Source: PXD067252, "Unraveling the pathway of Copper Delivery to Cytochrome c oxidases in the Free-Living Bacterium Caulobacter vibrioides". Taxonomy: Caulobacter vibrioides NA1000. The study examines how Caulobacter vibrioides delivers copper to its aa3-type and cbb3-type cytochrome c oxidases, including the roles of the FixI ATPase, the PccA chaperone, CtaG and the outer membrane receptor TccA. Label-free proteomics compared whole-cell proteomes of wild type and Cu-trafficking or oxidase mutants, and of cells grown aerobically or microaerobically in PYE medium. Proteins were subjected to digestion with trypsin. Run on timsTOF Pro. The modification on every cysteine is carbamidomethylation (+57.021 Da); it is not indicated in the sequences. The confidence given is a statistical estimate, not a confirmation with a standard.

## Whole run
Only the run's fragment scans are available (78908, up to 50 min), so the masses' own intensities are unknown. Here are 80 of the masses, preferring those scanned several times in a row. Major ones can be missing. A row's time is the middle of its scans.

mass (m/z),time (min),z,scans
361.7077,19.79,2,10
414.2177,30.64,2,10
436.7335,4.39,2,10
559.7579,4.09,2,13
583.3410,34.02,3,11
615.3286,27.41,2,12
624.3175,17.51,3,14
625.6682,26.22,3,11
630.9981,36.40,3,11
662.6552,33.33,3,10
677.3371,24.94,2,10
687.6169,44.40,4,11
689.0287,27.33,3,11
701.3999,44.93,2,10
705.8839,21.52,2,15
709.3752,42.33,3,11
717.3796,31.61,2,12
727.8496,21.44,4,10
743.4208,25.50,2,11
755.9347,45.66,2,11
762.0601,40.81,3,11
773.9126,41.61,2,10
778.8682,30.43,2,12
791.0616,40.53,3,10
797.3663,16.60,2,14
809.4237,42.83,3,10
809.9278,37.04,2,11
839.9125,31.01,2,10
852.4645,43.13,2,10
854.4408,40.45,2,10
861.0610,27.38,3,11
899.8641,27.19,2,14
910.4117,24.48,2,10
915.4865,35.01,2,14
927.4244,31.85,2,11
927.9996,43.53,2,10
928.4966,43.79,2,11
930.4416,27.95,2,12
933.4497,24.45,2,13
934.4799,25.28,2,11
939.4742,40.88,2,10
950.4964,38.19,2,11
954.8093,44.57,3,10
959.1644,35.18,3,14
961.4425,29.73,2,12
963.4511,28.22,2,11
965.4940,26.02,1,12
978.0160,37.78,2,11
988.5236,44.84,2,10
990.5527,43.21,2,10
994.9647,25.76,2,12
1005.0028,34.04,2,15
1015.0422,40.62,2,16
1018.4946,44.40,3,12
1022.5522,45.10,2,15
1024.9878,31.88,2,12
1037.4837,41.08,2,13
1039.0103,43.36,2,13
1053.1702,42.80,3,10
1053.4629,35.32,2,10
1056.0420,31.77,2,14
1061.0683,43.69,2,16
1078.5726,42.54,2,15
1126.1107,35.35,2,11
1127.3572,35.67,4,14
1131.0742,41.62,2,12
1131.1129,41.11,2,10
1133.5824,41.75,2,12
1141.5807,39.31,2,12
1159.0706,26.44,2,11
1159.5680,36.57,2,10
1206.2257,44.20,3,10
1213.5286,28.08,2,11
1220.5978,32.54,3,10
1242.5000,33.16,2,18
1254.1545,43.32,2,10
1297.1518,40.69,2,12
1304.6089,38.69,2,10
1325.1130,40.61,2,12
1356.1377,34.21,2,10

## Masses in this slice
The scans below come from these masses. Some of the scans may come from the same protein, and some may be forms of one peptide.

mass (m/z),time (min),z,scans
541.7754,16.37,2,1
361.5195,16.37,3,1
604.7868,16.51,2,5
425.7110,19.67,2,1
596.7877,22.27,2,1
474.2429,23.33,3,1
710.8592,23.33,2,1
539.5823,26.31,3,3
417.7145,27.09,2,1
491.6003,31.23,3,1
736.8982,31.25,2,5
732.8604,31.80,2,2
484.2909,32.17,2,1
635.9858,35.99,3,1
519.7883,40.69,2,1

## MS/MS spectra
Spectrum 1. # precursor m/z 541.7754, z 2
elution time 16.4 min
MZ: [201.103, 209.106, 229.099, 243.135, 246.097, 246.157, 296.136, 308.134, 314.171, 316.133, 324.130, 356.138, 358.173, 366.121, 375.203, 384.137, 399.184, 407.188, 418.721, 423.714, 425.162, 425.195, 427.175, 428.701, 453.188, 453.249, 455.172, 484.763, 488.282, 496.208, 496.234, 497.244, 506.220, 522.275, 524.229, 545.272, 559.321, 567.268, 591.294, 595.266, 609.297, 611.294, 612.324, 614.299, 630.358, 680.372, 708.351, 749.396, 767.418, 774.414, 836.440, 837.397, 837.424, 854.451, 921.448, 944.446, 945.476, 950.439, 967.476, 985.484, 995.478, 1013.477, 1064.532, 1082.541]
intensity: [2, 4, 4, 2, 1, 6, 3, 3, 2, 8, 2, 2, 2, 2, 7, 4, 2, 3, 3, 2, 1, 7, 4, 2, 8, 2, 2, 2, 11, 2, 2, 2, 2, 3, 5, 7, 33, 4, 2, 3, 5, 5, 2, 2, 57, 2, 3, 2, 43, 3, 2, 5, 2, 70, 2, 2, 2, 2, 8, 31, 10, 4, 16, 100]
Proposed sequence: PMSHAALEAR
Assignment confidence: very high, 99%
Peak labels: 201.103 a2 | 229.099 b2 | 243.135 internal LE | 246.157 y2 | 296.136 internal SHA | 314.171 internal ALE | 316.133 b3 | 356.138 internal MSH | 358.173 y3-NH3 | 375.203 y3 | 418.721 y8-H2O++ | 425.195 a4 | 427.175 internal MSHA | 453.188 b4 | 488.282 y4 | 496.234 a5 | 506.220 b5-H2O | 524.229 b5 | 559.321 y5 | 595.266 b6 | 630.358 y6 | 708.351 b7 | 767.418 y7 | 836.440 y8-H2O | 837.397 b8 | 837.424 y8-NH3 | 854.451 y8 | 967.476 y9-H2O | 985.484 y9 | 1082.541 parent

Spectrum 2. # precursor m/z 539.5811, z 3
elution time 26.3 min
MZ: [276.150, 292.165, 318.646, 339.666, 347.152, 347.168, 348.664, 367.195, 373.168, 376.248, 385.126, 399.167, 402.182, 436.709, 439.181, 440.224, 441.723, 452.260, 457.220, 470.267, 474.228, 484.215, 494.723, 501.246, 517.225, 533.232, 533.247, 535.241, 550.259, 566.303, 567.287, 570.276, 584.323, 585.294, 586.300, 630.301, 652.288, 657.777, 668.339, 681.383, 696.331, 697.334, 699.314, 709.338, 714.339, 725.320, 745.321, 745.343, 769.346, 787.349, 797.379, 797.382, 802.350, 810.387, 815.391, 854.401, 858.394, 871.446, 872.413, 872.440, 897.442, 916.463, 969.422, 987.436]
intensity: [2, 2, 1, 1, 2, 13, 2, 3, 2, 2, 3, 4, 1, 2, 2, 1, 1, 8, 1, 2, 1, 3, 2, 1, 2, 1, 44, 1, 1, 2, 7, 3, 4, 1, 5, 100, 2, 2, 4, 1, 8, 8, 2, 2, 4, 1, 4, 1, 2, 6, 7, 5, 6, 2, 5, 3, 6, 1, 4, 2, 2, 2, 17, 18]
Proposed sequence: EALRDETGDPWDGR
Assignment confidence: very high, 99%
Peak labels: 347.168 y3 | 373.168 y6++ | 399.167 internal DPW | 436.709 b8++ | 452.260 b4-H2O | 470.267 b4 | 533.247 y4 | 567.287 b5-H2O | 585.294 b5 | 630.301 y5 | 652.288 y11++ | 696.331 b6-H2O | 714.339 b6 | 745.321 y6 | 797.379 b7-H2O | 802.350 y7 | 815.391 b7 | 854.401 b8-H2O | 872.413 b8 | 969.422 b9-H2O | 987.436 b9

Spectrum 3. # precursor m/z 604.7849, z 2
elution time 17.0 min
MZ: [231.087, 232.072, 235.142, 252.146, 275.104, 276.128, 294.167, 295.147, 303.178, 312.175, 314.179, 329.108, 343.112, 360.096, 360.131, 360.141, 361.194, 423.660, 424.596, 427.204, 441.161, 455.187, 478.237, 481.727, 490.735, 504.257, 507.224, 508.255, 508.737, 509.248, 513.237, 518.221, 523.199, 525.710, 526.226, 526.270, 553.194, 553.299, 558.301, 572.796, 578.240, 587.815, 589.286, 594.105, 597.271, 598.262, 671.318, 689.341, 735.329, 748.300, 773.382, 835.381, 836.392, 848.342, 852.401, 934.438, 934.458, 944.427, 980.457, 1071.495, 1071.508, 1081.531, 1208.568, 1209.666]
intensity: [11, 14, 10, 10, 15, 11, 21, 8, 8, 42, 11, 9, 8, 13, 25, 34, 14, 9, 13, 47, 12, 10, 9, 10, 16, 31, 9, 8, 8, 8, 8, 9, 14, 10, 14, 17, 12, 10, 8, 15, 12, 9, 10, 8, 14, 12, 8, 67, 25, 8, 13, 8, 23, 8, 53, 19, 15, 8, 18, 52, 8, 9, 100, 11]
Proposed sequence: HHVTPM(+15.99)EWR
Assignment confidence: high, 90%
Peak labels: 361.194 y2 | 835.381 y6 | 934.438 y7 | 1071.508 y8 | 1208.568 parent

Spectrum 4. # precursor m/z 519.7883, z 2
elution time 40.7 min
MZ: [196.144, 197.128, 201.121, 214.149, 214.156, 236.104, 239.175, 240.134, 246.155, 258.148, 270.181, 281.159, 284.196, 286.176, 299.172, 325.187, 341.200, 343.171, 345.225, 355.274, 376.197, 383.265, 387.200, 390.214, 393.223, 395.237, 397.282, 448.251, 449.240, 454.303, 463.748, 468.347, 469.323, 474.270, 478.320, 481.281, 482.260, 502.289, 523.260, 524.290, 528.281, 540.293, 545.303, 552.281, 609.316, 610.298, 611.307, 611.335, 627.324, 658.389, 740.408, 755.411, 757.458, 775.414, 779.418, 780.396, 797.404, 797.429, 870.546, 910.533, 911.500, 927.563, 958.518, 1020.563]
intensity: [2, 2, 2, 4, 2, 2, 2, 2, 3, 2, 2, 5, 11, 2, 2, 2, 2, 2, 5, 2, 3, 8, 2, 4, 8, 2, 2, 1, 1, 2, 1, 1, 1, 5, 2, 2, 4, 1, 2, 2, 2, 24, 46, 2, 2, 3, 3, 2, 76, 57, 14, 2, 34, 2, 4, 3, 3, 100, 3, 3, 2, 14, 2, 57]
Proposed sequence: QIGLSFFAR
Assignment confidence: very high, 99%
Peak labels: 201.121 internal LS | 214.156 a2 | 246.155 y2 | 281.159 b3-H2O | 284.196 internal IGL | 299.172 b3 | 376.197 y3-NH3 | 390.214 y7-H2O++ | 393.223 y3 | 481.281 b5-H2O | 482.260 b5-NH3 | 523.260 y4-NH3 | 540.293 y4 | 609.316 y5-H2O | 610.298 y5-NH3 | 627.324 y5 | 740.408 y6 | 775.414 b7-H2O | 779.418 y7-H2O | 780.396 y7-NH3 | 797.429 y7

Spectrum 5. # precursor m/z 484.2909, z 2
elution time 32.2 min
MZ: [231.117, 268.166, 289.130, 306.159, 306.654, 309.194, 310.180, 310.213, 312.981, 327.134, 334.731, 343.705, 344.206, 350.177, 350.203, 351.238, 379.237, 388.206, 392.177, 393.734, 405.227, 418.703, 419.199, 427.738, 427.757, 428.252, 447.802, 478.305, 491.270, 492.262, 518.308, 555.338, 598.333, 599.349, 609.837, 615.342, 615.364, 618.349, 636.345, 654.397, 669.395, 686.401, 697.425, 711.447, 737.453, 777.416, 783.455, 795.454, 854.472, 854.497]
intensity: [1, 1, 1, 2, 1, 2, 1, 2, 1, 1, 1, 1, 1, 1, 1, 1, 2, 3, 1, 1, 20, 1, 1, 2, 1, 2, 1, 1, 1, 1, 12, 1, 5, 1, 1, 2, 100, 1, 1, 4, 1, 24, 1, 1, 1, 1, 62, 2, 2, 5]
Proposed sequence: IAPAPIVMR
Assignment confidence: very high, 99%
Peak labels: 231.117 internal VM | 289.130 y2-NH3 | 306.159 y2 | 310.213 internal PIV | 343.705 y6++ | 379.237 internal PAPI | 388.206 y3-NH3 | 405.227 y3 | 478.305 internal PAPIV | 518.308 y4 | 598.333 y5-NH3 | 615.364 y5 | 686.401 y6 | 783.455 y7 | 854.497 y8

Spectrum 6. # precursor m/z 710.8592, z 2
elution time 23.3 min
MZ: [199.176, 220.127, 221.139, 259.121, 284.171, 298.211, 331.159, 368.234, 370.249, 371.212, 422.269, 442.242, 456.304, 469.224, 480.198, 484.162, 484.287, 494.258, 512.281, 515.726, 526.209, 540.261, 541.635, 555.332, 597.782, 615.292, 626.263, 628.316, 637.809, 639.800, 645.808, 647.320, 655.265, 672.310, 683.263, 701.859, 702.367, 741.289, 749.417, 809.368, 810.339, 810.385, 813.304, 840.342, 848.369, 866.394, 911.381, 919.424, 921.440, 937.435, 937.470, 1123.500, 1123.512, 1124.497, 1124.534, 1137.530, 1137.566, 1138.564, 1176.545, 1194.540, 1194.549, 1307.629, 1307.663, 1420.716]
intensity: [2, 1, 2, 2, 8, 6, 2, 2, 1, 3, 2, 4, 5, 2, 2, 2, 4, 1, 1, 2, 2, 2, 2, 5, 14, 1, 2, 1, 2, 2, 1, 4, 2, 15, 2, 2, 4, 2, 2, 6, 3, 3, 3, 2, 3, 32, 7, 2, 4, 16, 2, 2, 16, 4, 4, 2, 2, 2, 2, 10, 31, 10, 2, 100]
Proposed sequence: IIAWAGHCEVHK
Assignment confidence: very high, 99%
Peak labels: 284.171 y2 | 298.211 b3 | 442.242 internal IAWA | 469.224 y8++ | 484.162 internal GHCE | 484.287 b4 | 512.281 y4 | 526.209 internal HCEV | 555.332 b5 | 597.782 y10++ | 637.809 b11++ | 645.808 y11-NH3++ | 672.310 y5 | 701.859 parent-H2O++ | 749.417 b7 | 809.368 y6 | 848.369 y7-H2O | 866.394 y7 | 919.424 y8-H2O | 937.435 y8 | 1123.512 y9 | 1137.566 b10 | 1138.564 b10 isotope | 1176.545 y10-H2O | 1194.549 y10 | 1307.629 y11 | 1420.716 parent

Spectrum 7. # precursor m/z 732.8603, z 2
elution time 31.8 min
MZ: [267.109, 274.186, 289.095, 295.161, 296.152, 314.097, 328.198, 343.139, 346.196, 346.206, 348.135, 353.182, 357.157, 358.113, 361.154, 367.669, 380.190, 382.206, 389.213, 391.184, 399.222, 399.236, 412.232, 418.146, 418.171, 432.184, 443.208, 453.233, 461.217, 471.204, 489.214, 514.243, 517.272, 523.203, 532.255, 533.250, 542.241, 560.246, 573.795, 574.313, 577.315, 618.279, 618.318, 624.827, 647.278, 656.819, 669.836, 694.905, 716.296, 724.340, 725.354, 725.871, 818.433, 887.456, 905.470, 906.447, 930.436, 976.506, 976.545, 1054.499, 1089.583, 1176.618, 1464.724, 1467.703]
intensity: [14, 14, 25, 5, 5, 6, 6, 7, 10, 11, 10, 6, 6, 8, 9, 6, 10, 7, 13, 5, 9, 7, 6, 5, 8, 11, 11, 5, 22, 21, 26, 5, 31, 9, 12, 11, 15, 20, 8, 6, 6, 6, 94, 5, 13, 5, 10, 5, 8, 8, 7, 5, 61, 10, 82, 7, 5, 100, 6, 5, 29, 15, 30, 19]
Proposed sequence: AGCSLASSITGADVR
Assignment confidence: very high, 99%
Peak labels: 274.186 y2 | 289.095 b3 | 358.113 b4-H2O | 361.154 internal CSL | 389.213 y3 | 418.171 internal GCSL | 453.233 y9++ | 461.217 a5 | 471.204 b5-H2O | 489.214 b5 | 517.272 y5 | 532.255 a6 | 542.241 b6-H2O | 560.246 b6 | 618.318 y6 | 647.278 b7 | 716.296 b8-H2O | 724.340 parent-NH3++ | 818.433 y8 | 887.456 y9-H2O | 905.470 y9 | 930.436 b10-H2O | 976.506 y10 | 1089.583 y11 | 1176.618 y12

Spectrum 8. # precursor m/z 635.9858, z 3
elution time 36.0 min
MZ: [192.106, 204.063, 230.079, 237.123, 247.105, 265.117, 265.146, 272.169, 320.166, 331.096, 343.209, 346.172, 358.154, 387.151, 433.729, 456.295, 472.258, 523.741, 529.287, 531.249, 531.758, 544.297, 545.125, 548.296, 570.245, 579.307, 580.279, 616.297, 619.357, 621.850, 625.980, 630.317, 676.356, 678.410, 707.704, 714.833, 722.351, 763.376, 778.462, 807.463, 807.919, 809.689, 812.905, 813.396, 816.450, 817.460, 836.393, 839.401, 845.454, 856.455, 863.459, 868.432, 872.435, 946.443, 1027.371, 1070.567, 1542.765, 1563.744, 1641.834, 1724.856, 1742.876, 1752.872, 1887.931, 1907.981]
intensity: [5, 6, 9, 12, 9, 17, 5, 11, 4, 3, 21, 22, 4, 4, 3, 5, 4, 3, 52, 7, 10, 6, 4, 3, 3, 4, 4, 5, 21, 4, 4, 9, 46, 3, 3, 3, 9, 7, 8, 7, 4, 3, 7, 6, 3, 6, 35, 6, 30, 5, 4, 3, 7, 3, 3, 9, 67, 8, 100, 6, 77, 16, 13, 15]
Proposed sequence: YTVVRPEPQCFWAPR
Assignment confidence: very high, 99%
Peak labels: 237.123 a2 | 247.105 b2-H2O | 265.117 b2 | 265.146 y4++ | 272.169 y2 | 343.209 y3 | 346.172 b3-H2O | 456.295 internal TVVR | 529.287 y4 | 531.249 y8++ | 619.357 b5 | 630.317 parent-NH3+++ | 676.356 y5 | 722.351 y11++ | 763.376 y12-NH3++ | 812.905 y13-NH3++ | 817.460 a7 | 836.393 y6 | 845.454 b7 | 1070.567 b9 | 1542.765 y12 | 1563.744 b12 | 1641.834 y13 | 1724.856 y14-H2O | 1742.876 y14

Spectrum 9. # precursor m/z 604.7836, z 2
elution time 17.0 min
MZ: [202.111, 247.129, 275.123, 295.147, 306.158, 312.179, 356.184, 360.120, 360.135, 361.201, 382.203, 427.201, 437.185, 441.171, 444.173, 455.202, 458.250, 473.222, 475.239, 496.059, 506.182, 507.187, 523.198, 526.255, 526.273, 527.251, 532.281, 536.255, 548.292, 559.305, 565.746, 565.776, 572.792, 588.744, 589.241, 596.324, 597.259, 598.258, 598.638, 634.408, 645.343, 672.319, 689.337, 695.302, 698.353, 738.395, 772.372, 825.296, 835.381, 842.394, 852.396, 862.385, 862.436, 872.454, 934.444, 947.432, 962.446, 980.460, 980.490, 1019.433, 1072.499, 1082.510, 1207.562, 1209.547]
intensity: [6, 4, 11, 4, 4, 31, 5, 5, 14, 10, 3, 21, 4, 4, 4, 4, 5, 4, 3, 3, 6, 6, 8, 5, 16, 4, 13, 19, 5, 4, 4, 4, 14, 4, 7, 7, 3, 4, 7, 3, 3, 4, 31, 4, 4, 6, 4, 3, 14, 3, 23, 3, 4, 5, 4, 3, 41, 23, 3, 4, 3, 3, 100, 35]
Same precursor as scan 3 and at about the same time. Shared peaks include that scan's y2, y6 and y7.
Proposed sequence: HHVTPM(+15.99)EWR
Assignment confidence: high, 90%
Peak labels: 247.129 a2 | 275.123 b2 | 356.184 b3-H2O | 361.201 y2 | 473.222 y3-NH3 | 475.239 b4 | 527.251 y8-H2O++ | 536.255 y8++ | 835.381 y6 | 934.444 y7

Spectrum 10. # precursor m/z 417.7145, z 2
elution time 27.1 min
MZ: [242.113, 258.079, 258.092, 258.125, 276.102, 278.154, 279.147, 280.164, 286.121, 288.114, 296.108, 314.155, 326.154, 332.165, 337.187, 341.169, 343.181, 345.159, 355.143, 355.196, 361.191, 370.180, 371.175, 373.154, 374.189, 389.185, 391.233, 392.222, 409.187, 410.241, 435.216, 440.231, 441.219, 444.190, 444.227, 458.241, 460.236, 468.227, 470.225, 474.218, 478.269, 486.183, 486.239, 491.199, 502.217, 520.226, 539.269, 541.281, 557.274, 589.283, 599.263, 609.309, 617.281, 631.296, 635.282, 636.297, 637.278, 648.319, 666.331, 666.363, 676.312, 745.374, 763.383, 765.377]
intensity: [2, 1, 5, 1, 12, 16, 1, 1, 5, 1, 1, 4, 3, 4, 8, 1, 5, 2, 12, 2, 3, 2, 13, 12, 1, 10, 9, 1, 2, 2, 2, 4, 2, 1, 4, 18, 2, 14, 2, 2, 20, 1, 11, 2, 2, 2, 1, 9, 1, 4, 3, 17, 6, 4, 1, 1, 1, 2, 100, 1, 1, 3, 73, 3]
Proposed sequence: APGMSLMK
Assignment confidence: very high, 99%
Peak labels: 258.092 internal GMS-H2O | 276.102 internal GMS | 278.154 y2 | 286.121 internal PGM | 314.155 internal MSL-H2O | 332.165 internal MSL | 373.154 internal PGMS | 389.185 internal GMSL | 391.233 y3 | 444.190 b5 | 478.269 y4 | 486.239 internal PGMSL | 539.269 b6-H2O | 557.274 b6 | 609.309 y5 | 617.281 internal PGMSLM | 648.319 y6-H2O | 666.331 y6 | 745.374 y7-H2O | 763.383 y7

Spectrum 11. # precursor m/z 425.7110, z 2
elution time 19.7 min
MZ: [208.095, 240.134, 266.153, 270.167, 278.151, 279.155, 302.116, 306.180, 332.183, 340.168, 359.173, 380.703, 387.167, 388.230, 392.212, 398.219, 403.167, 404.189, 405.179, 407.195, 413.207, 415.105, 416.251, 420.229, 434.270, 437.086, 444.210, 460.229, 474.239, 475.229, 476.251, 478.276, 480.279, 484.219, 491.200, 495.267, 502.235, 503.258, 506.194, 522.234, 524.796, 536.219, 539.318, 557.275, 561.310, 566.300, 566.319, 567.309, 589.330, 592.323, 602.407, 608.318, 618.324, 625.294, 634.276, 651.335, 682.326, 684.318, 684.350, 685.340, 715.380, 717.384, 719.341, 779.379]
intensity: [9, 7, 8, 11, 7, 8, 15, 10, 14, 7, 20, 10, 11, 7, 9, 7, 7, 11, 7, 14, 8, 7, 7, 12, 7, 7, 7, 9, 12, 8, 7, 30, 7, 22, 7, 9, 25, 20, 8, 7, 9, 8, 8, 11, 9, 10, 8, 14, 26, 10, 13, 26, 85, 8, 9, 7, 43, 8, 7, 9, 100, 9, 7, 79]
Against scan 10, this peptide measures about 15.99 Da heavier. The peaks in common include scan 10's y2 and y4. Moved by the same mass: that scan's y5 to 625.294, y6 to 682.326, y7 to 779.379.
Proposed sequence: APGM(+15.99)SLMK
Assignment confidence: high, 90%
Not ruled out: APGMSLM(+15.99)K, very low, 10%
Peak labels (top candidate): 278.151 y2 | 478.276 y4 | 561.310 y5-CH4SO | 618.324 y6-CH4SO | 625.294 y5 | 682.326 y6 | 715.380 y7-CH4SO | 779.379 y7

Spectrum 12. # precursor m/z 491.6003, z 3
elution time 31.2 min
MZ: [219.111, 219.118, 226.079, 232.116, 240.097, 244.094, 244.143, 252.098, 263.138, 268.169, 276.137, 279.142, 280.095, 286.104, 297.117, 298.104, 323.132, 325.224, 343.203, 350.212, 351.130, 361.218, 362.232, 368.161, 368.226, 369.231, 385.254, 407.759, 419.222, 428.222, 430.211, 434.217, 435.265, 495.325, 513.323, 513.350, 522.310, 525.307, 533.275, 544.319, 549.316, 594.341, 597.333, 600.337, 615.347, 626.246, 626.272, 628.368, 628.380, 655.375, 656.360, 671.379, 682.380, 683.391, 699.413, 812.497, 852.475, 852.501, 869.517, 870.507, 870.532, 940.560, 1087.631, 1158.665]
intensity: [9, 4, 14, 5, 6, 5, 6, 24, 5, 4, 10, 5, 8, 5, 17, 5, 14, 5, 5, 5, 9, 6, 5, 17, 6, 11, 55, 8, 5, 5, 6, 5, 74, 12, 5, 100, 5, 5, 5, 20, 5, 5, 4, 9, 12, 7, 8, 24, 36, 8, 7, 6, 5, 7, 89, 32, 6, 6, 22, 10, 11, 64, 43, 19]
Proposed sequence: ENAAFAGLADKPIR
Assignment confidence: very high, 99%
Peak labels: 219.111 internal AF | 226.079 b2-H2O | 244.094 b2 | 276.137 internal FAG | 297.117 b3-H2O | 298.104 b3-NH3 | 350.212 y6++ | 368.161 b4-H2O | 368.226 y3-NH3 | 385.254 y3 | 435.265 y8++ | 513.350 y4 | 544.319 y10++ | 615.347 y12++ | 628.380 y5 | 682.380 y6-NH3 | 699.413 y6 | 812.497 y7 | 852.501 y8-NH3 | 869.517 y8 | 940.560 y9 | 1087.631 y10 | 1158.665 y11

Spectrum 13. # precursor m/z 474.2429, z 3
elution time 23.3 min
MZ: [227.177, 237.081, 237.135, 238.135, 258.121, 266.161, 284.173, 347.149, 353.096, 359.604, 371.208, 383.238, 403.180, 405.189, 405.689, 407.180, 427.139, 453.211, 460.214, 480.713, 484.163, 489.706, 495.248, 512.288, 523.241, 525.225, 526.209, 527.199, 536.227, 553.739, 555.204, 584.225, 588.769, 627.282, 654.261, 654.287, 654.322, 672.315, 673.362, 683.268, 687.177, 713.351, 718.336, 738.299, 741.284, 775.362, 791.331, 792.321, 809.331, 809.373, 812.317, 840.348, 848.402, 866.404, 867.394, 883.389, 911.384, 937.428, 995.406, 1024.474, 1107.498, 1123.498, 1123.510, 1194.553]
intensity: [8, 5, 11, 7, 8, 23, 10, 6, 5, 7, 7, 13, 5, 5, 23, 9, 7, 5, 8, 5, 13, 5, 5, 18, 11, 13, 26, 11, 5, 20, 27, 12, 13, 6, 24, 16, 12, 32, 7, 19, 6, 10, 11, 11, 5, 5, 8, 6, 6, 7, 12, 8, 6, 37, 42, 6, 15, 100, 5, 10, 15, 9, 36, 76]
The same neutral mass as scan 6, at another charge and at about the same time. Recurring here: scan 6's y2, y4, y5, y6, y7, y8, y9 and y10.
Proposed sequence: IIAWAGHCEVHK
Assignment confidence: very high, 99%
Peak labels: 227.177 b2 | 237.135 internal VH | 266.161 y2-H2O | 284.173 y2 | 371.208 internal IAW | 383.238 y3 | 405.189 y6++ | 427.139 internal HCE | 460.214 y8-H2O++ | 484.163 internal GHCE | 495.248 y4-NH3 | 512.288 y4 | 526.209 internal HCEV | 553.739 y9-NH3++ | 588.769 y10-H2O++ | 654.322 y11++ | 672.315 y5 | 809.373 y6 | 866.404 y7 | 937.428 y8 | 1123.510 y9 | 1194.553 y10

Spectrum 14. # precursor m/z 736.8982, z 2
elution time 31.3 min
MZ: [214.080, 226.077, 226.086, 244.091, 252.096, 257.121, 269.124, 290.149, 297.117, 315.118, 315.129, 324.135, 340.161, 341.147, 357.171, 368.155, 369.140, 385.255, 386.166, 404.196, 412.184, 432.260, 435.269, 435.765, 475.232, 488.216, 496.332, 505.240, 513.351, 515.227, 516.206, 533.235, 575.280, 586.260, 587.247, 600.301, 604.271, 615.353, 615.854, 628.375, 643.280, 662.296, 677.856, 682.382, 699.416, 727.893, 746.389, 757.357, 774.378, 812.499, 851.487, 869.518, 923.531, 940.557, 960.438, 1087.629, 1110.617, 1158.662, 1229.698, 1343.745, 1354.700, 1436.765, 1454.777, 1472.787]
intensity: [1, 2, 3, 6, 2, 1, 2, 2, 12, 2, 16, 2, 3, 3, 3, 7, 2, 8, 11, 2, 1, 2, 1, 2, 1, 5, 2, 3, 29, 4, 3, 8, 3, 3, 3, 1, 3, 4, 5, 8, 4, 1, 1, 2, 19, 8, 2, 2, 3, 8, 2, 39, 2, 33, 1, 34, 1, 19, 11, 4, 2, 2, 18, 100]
Same neutral mass as scan 12, at another charge and at about the same time. Recurring here: that scan's y6, y7, y8, y8++, y9, y10, y11 and y12++.
Proposed sequence: ENAAFAGLADKPIR
Assignment confidence: very high, 99%
Peak labels: 226.086 b2-H2O | 244.091 b2 | 290.149 internal AAF | 297.117 b3-H2O | 315.129 b3 | 368.155 b4-H2O | 369.140 b4-NH3 | 385.255 y3 | 386.166 b4 | 435.269 y8++ | 505.240 a5 | 513.351 y4 | 515.227 b5-H2O | 516.206 b5-NH3 | 533.235 b5 | 586.260 b6-H2O | 587.247 b6-NH3 | 604.271 b6 | 615.353 y12++ | 615.854 y12++ isotope | 628.375 y5 | 643.280 b7-H2O | 682.382 y6-NH3 | 699.416 y6 | 727.893 parent-H2O++ | 757.357 b8-NH3 | 774.378 b8 | 812.499 y7 | 869.518 y8 | 923.531 y9-NH3 | 940.557 y9 | 960.438 b10 | 1087.629 y10 | 1158.662 y11 | 1229.698 y12 | 1343.745 y13 | 1472.787 parent

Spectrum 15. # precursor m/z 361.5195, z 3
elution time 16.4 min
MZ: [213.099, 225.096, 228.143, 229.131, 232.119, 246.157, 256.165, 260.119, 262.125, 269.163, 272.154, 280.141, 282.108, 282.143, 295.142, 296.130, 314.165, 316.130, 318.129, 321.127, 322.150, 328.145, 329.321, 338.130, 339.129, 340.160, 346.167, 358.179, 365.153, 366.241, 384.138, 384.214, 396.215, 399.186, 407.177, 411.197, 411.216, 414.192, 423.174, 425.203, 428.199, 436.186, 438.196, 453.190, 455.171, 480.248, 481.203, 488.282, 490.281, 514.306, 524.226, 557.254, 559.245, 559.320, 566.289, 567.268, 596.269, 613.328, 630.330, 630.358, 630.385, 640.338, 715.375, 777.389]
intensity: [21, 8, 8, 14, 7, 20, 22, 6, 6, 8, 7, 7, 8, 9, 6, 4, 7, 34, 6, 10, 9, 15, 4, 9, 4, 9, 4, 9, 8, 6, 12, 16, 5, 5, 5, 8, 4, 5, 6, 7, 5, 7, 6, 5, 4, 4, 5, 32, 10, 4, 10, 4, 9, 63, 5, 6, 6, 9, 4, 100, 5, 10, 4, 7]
Same neutral mass as scan 1, at another charge and at about the same time. Shared peaks include scan 1's b3, b4, b5, y2, y4, y5 and y6.
Proposed sequence: PMSHAALEAR
Assignment confidence: very high, 99%
Peak labels: 225.096 internal SH | 229.131 y2-NH3 | 246.157 y2 | 256.165 internal AAL | 280.141 internal HAA | 316.130 b3 | 358.179 y3-NH3 | 384.214 y7++ | 453.190 b4 | 488.282 y4 | 524.226 b5 | 559.320 y5 | 613.328 y6-NH3 | 630.358 y6

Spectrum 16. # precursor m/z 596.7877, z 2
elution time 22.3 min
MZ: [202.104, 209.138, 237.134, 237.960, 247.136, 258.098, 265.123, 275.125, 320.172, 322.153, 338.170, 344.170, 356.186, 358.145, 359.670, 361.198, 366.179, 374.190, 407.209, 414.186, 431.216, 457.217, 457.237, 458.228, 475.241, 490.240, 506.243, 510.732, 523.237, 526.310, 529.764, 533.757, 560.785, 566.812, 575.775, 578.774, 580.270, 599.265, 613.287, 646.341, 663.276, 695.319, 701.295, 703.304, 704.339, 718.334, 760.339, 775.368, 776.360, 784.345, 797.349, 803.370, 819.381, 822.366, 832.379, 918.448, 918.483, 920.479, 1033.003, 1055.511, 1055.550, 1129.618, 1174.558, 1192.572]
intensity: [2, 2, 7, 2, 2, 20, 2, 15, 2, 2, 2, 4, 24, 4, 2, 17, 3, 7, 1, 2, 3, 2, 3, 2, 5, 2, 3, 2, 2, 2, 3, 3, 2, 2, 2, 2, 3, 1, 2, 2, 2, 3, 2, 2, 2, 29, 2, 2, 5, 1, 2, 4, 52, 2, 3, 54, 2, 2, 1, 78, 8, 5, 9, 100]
Relative to scan 9, the neutral mass is about 15.99 Da lighter. The peaks in common include that scan's b2, b4 and y2. Shifted by that mass: scan 9's y6 to 819.381, y7 to 918.448.
Proposed sequence: HHVTPMEWR
Assignment confidence: very high, 99%
Peak labels: 209.138 internal HV-CO | 237.134 internal HV | 275.125 b2 | 344.170 y2-NH3 | 356.186 b3-H2O | 358.145 internal PME | 359.670 y5++ | 361.198 y2 | 374.190 b3 | 475.241 b4 | 490.240 y3 | 718.334 y5 | 819.381 y6 | 832.379 b7 | 918.448 y7 | 1055.511 y8 | 1192.572 parent

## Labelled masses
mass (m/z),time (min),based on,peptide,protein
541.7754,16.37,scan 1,PMSHAALEAR,BolA-related transcriptional regulator (A0A0H3CCI0)
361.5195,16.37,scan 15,PMSHAALEAR,BolA-related transcriptional regulator (A0A0H3CCI0)
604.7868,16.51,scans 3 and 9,HHVTPM(+15.99)EWR,nadA
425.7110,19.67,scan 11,APGM(+15.99)SLMK (site uncertain),qoxB
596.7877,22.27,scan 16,HHVTPMEWR,nadA
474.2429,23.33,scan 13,IIAWAGHCEVHK,nadA
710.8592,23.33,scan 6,IIAWAGHCEVHK,nadA
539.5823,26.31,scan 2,EALRDETGDPWDGR,qoxB
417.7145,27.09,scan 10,APGMSLMK,qoxB
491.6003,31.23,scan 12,ENAAFAGLADKPIR,Methyltransferase (A0A0H3C7H4)
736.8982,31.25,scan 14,ENAAFAGLADKPIR,Methyltransferase (A0A0H3C7H4)
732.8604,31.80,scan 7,AGCSLASSITGADVR,nadA
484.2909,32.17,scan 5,IAPAPIVMR,Methyltransferase (A0A0H3C7H4)
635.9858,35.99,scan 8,YTVVRPEPQCFWAPR,Methyltransferase (A0A0H3C7H4)
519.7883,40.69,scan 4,QIGLSFFAR,Methyltransferase (A0A0H3C7H4)

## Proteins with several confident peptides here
- Scans 2, 10 and 11: 2 peptides of Quinol cytochrome oxidase polypeptide I (qoxB, A0A0H3C8Y3). These scans cover residues 225-232 and 532-545 of its 665 residues.
- Scans 3, 6, 7, 9, 13 and 16: 3 peptides of Quinolinate synthase (nadA, B8H2F3). These scans cover residues 33-41, 125-139 and 209-220 of its 367 residues.
- Scans 4, 5, 8, 12 and 14: 4 peptides of Methyltransferase (CCNA_01246, A0A0H3C7H4). These scans cover residues 5-13, 37-51, 170-183 and 290-298 of its 303 residues.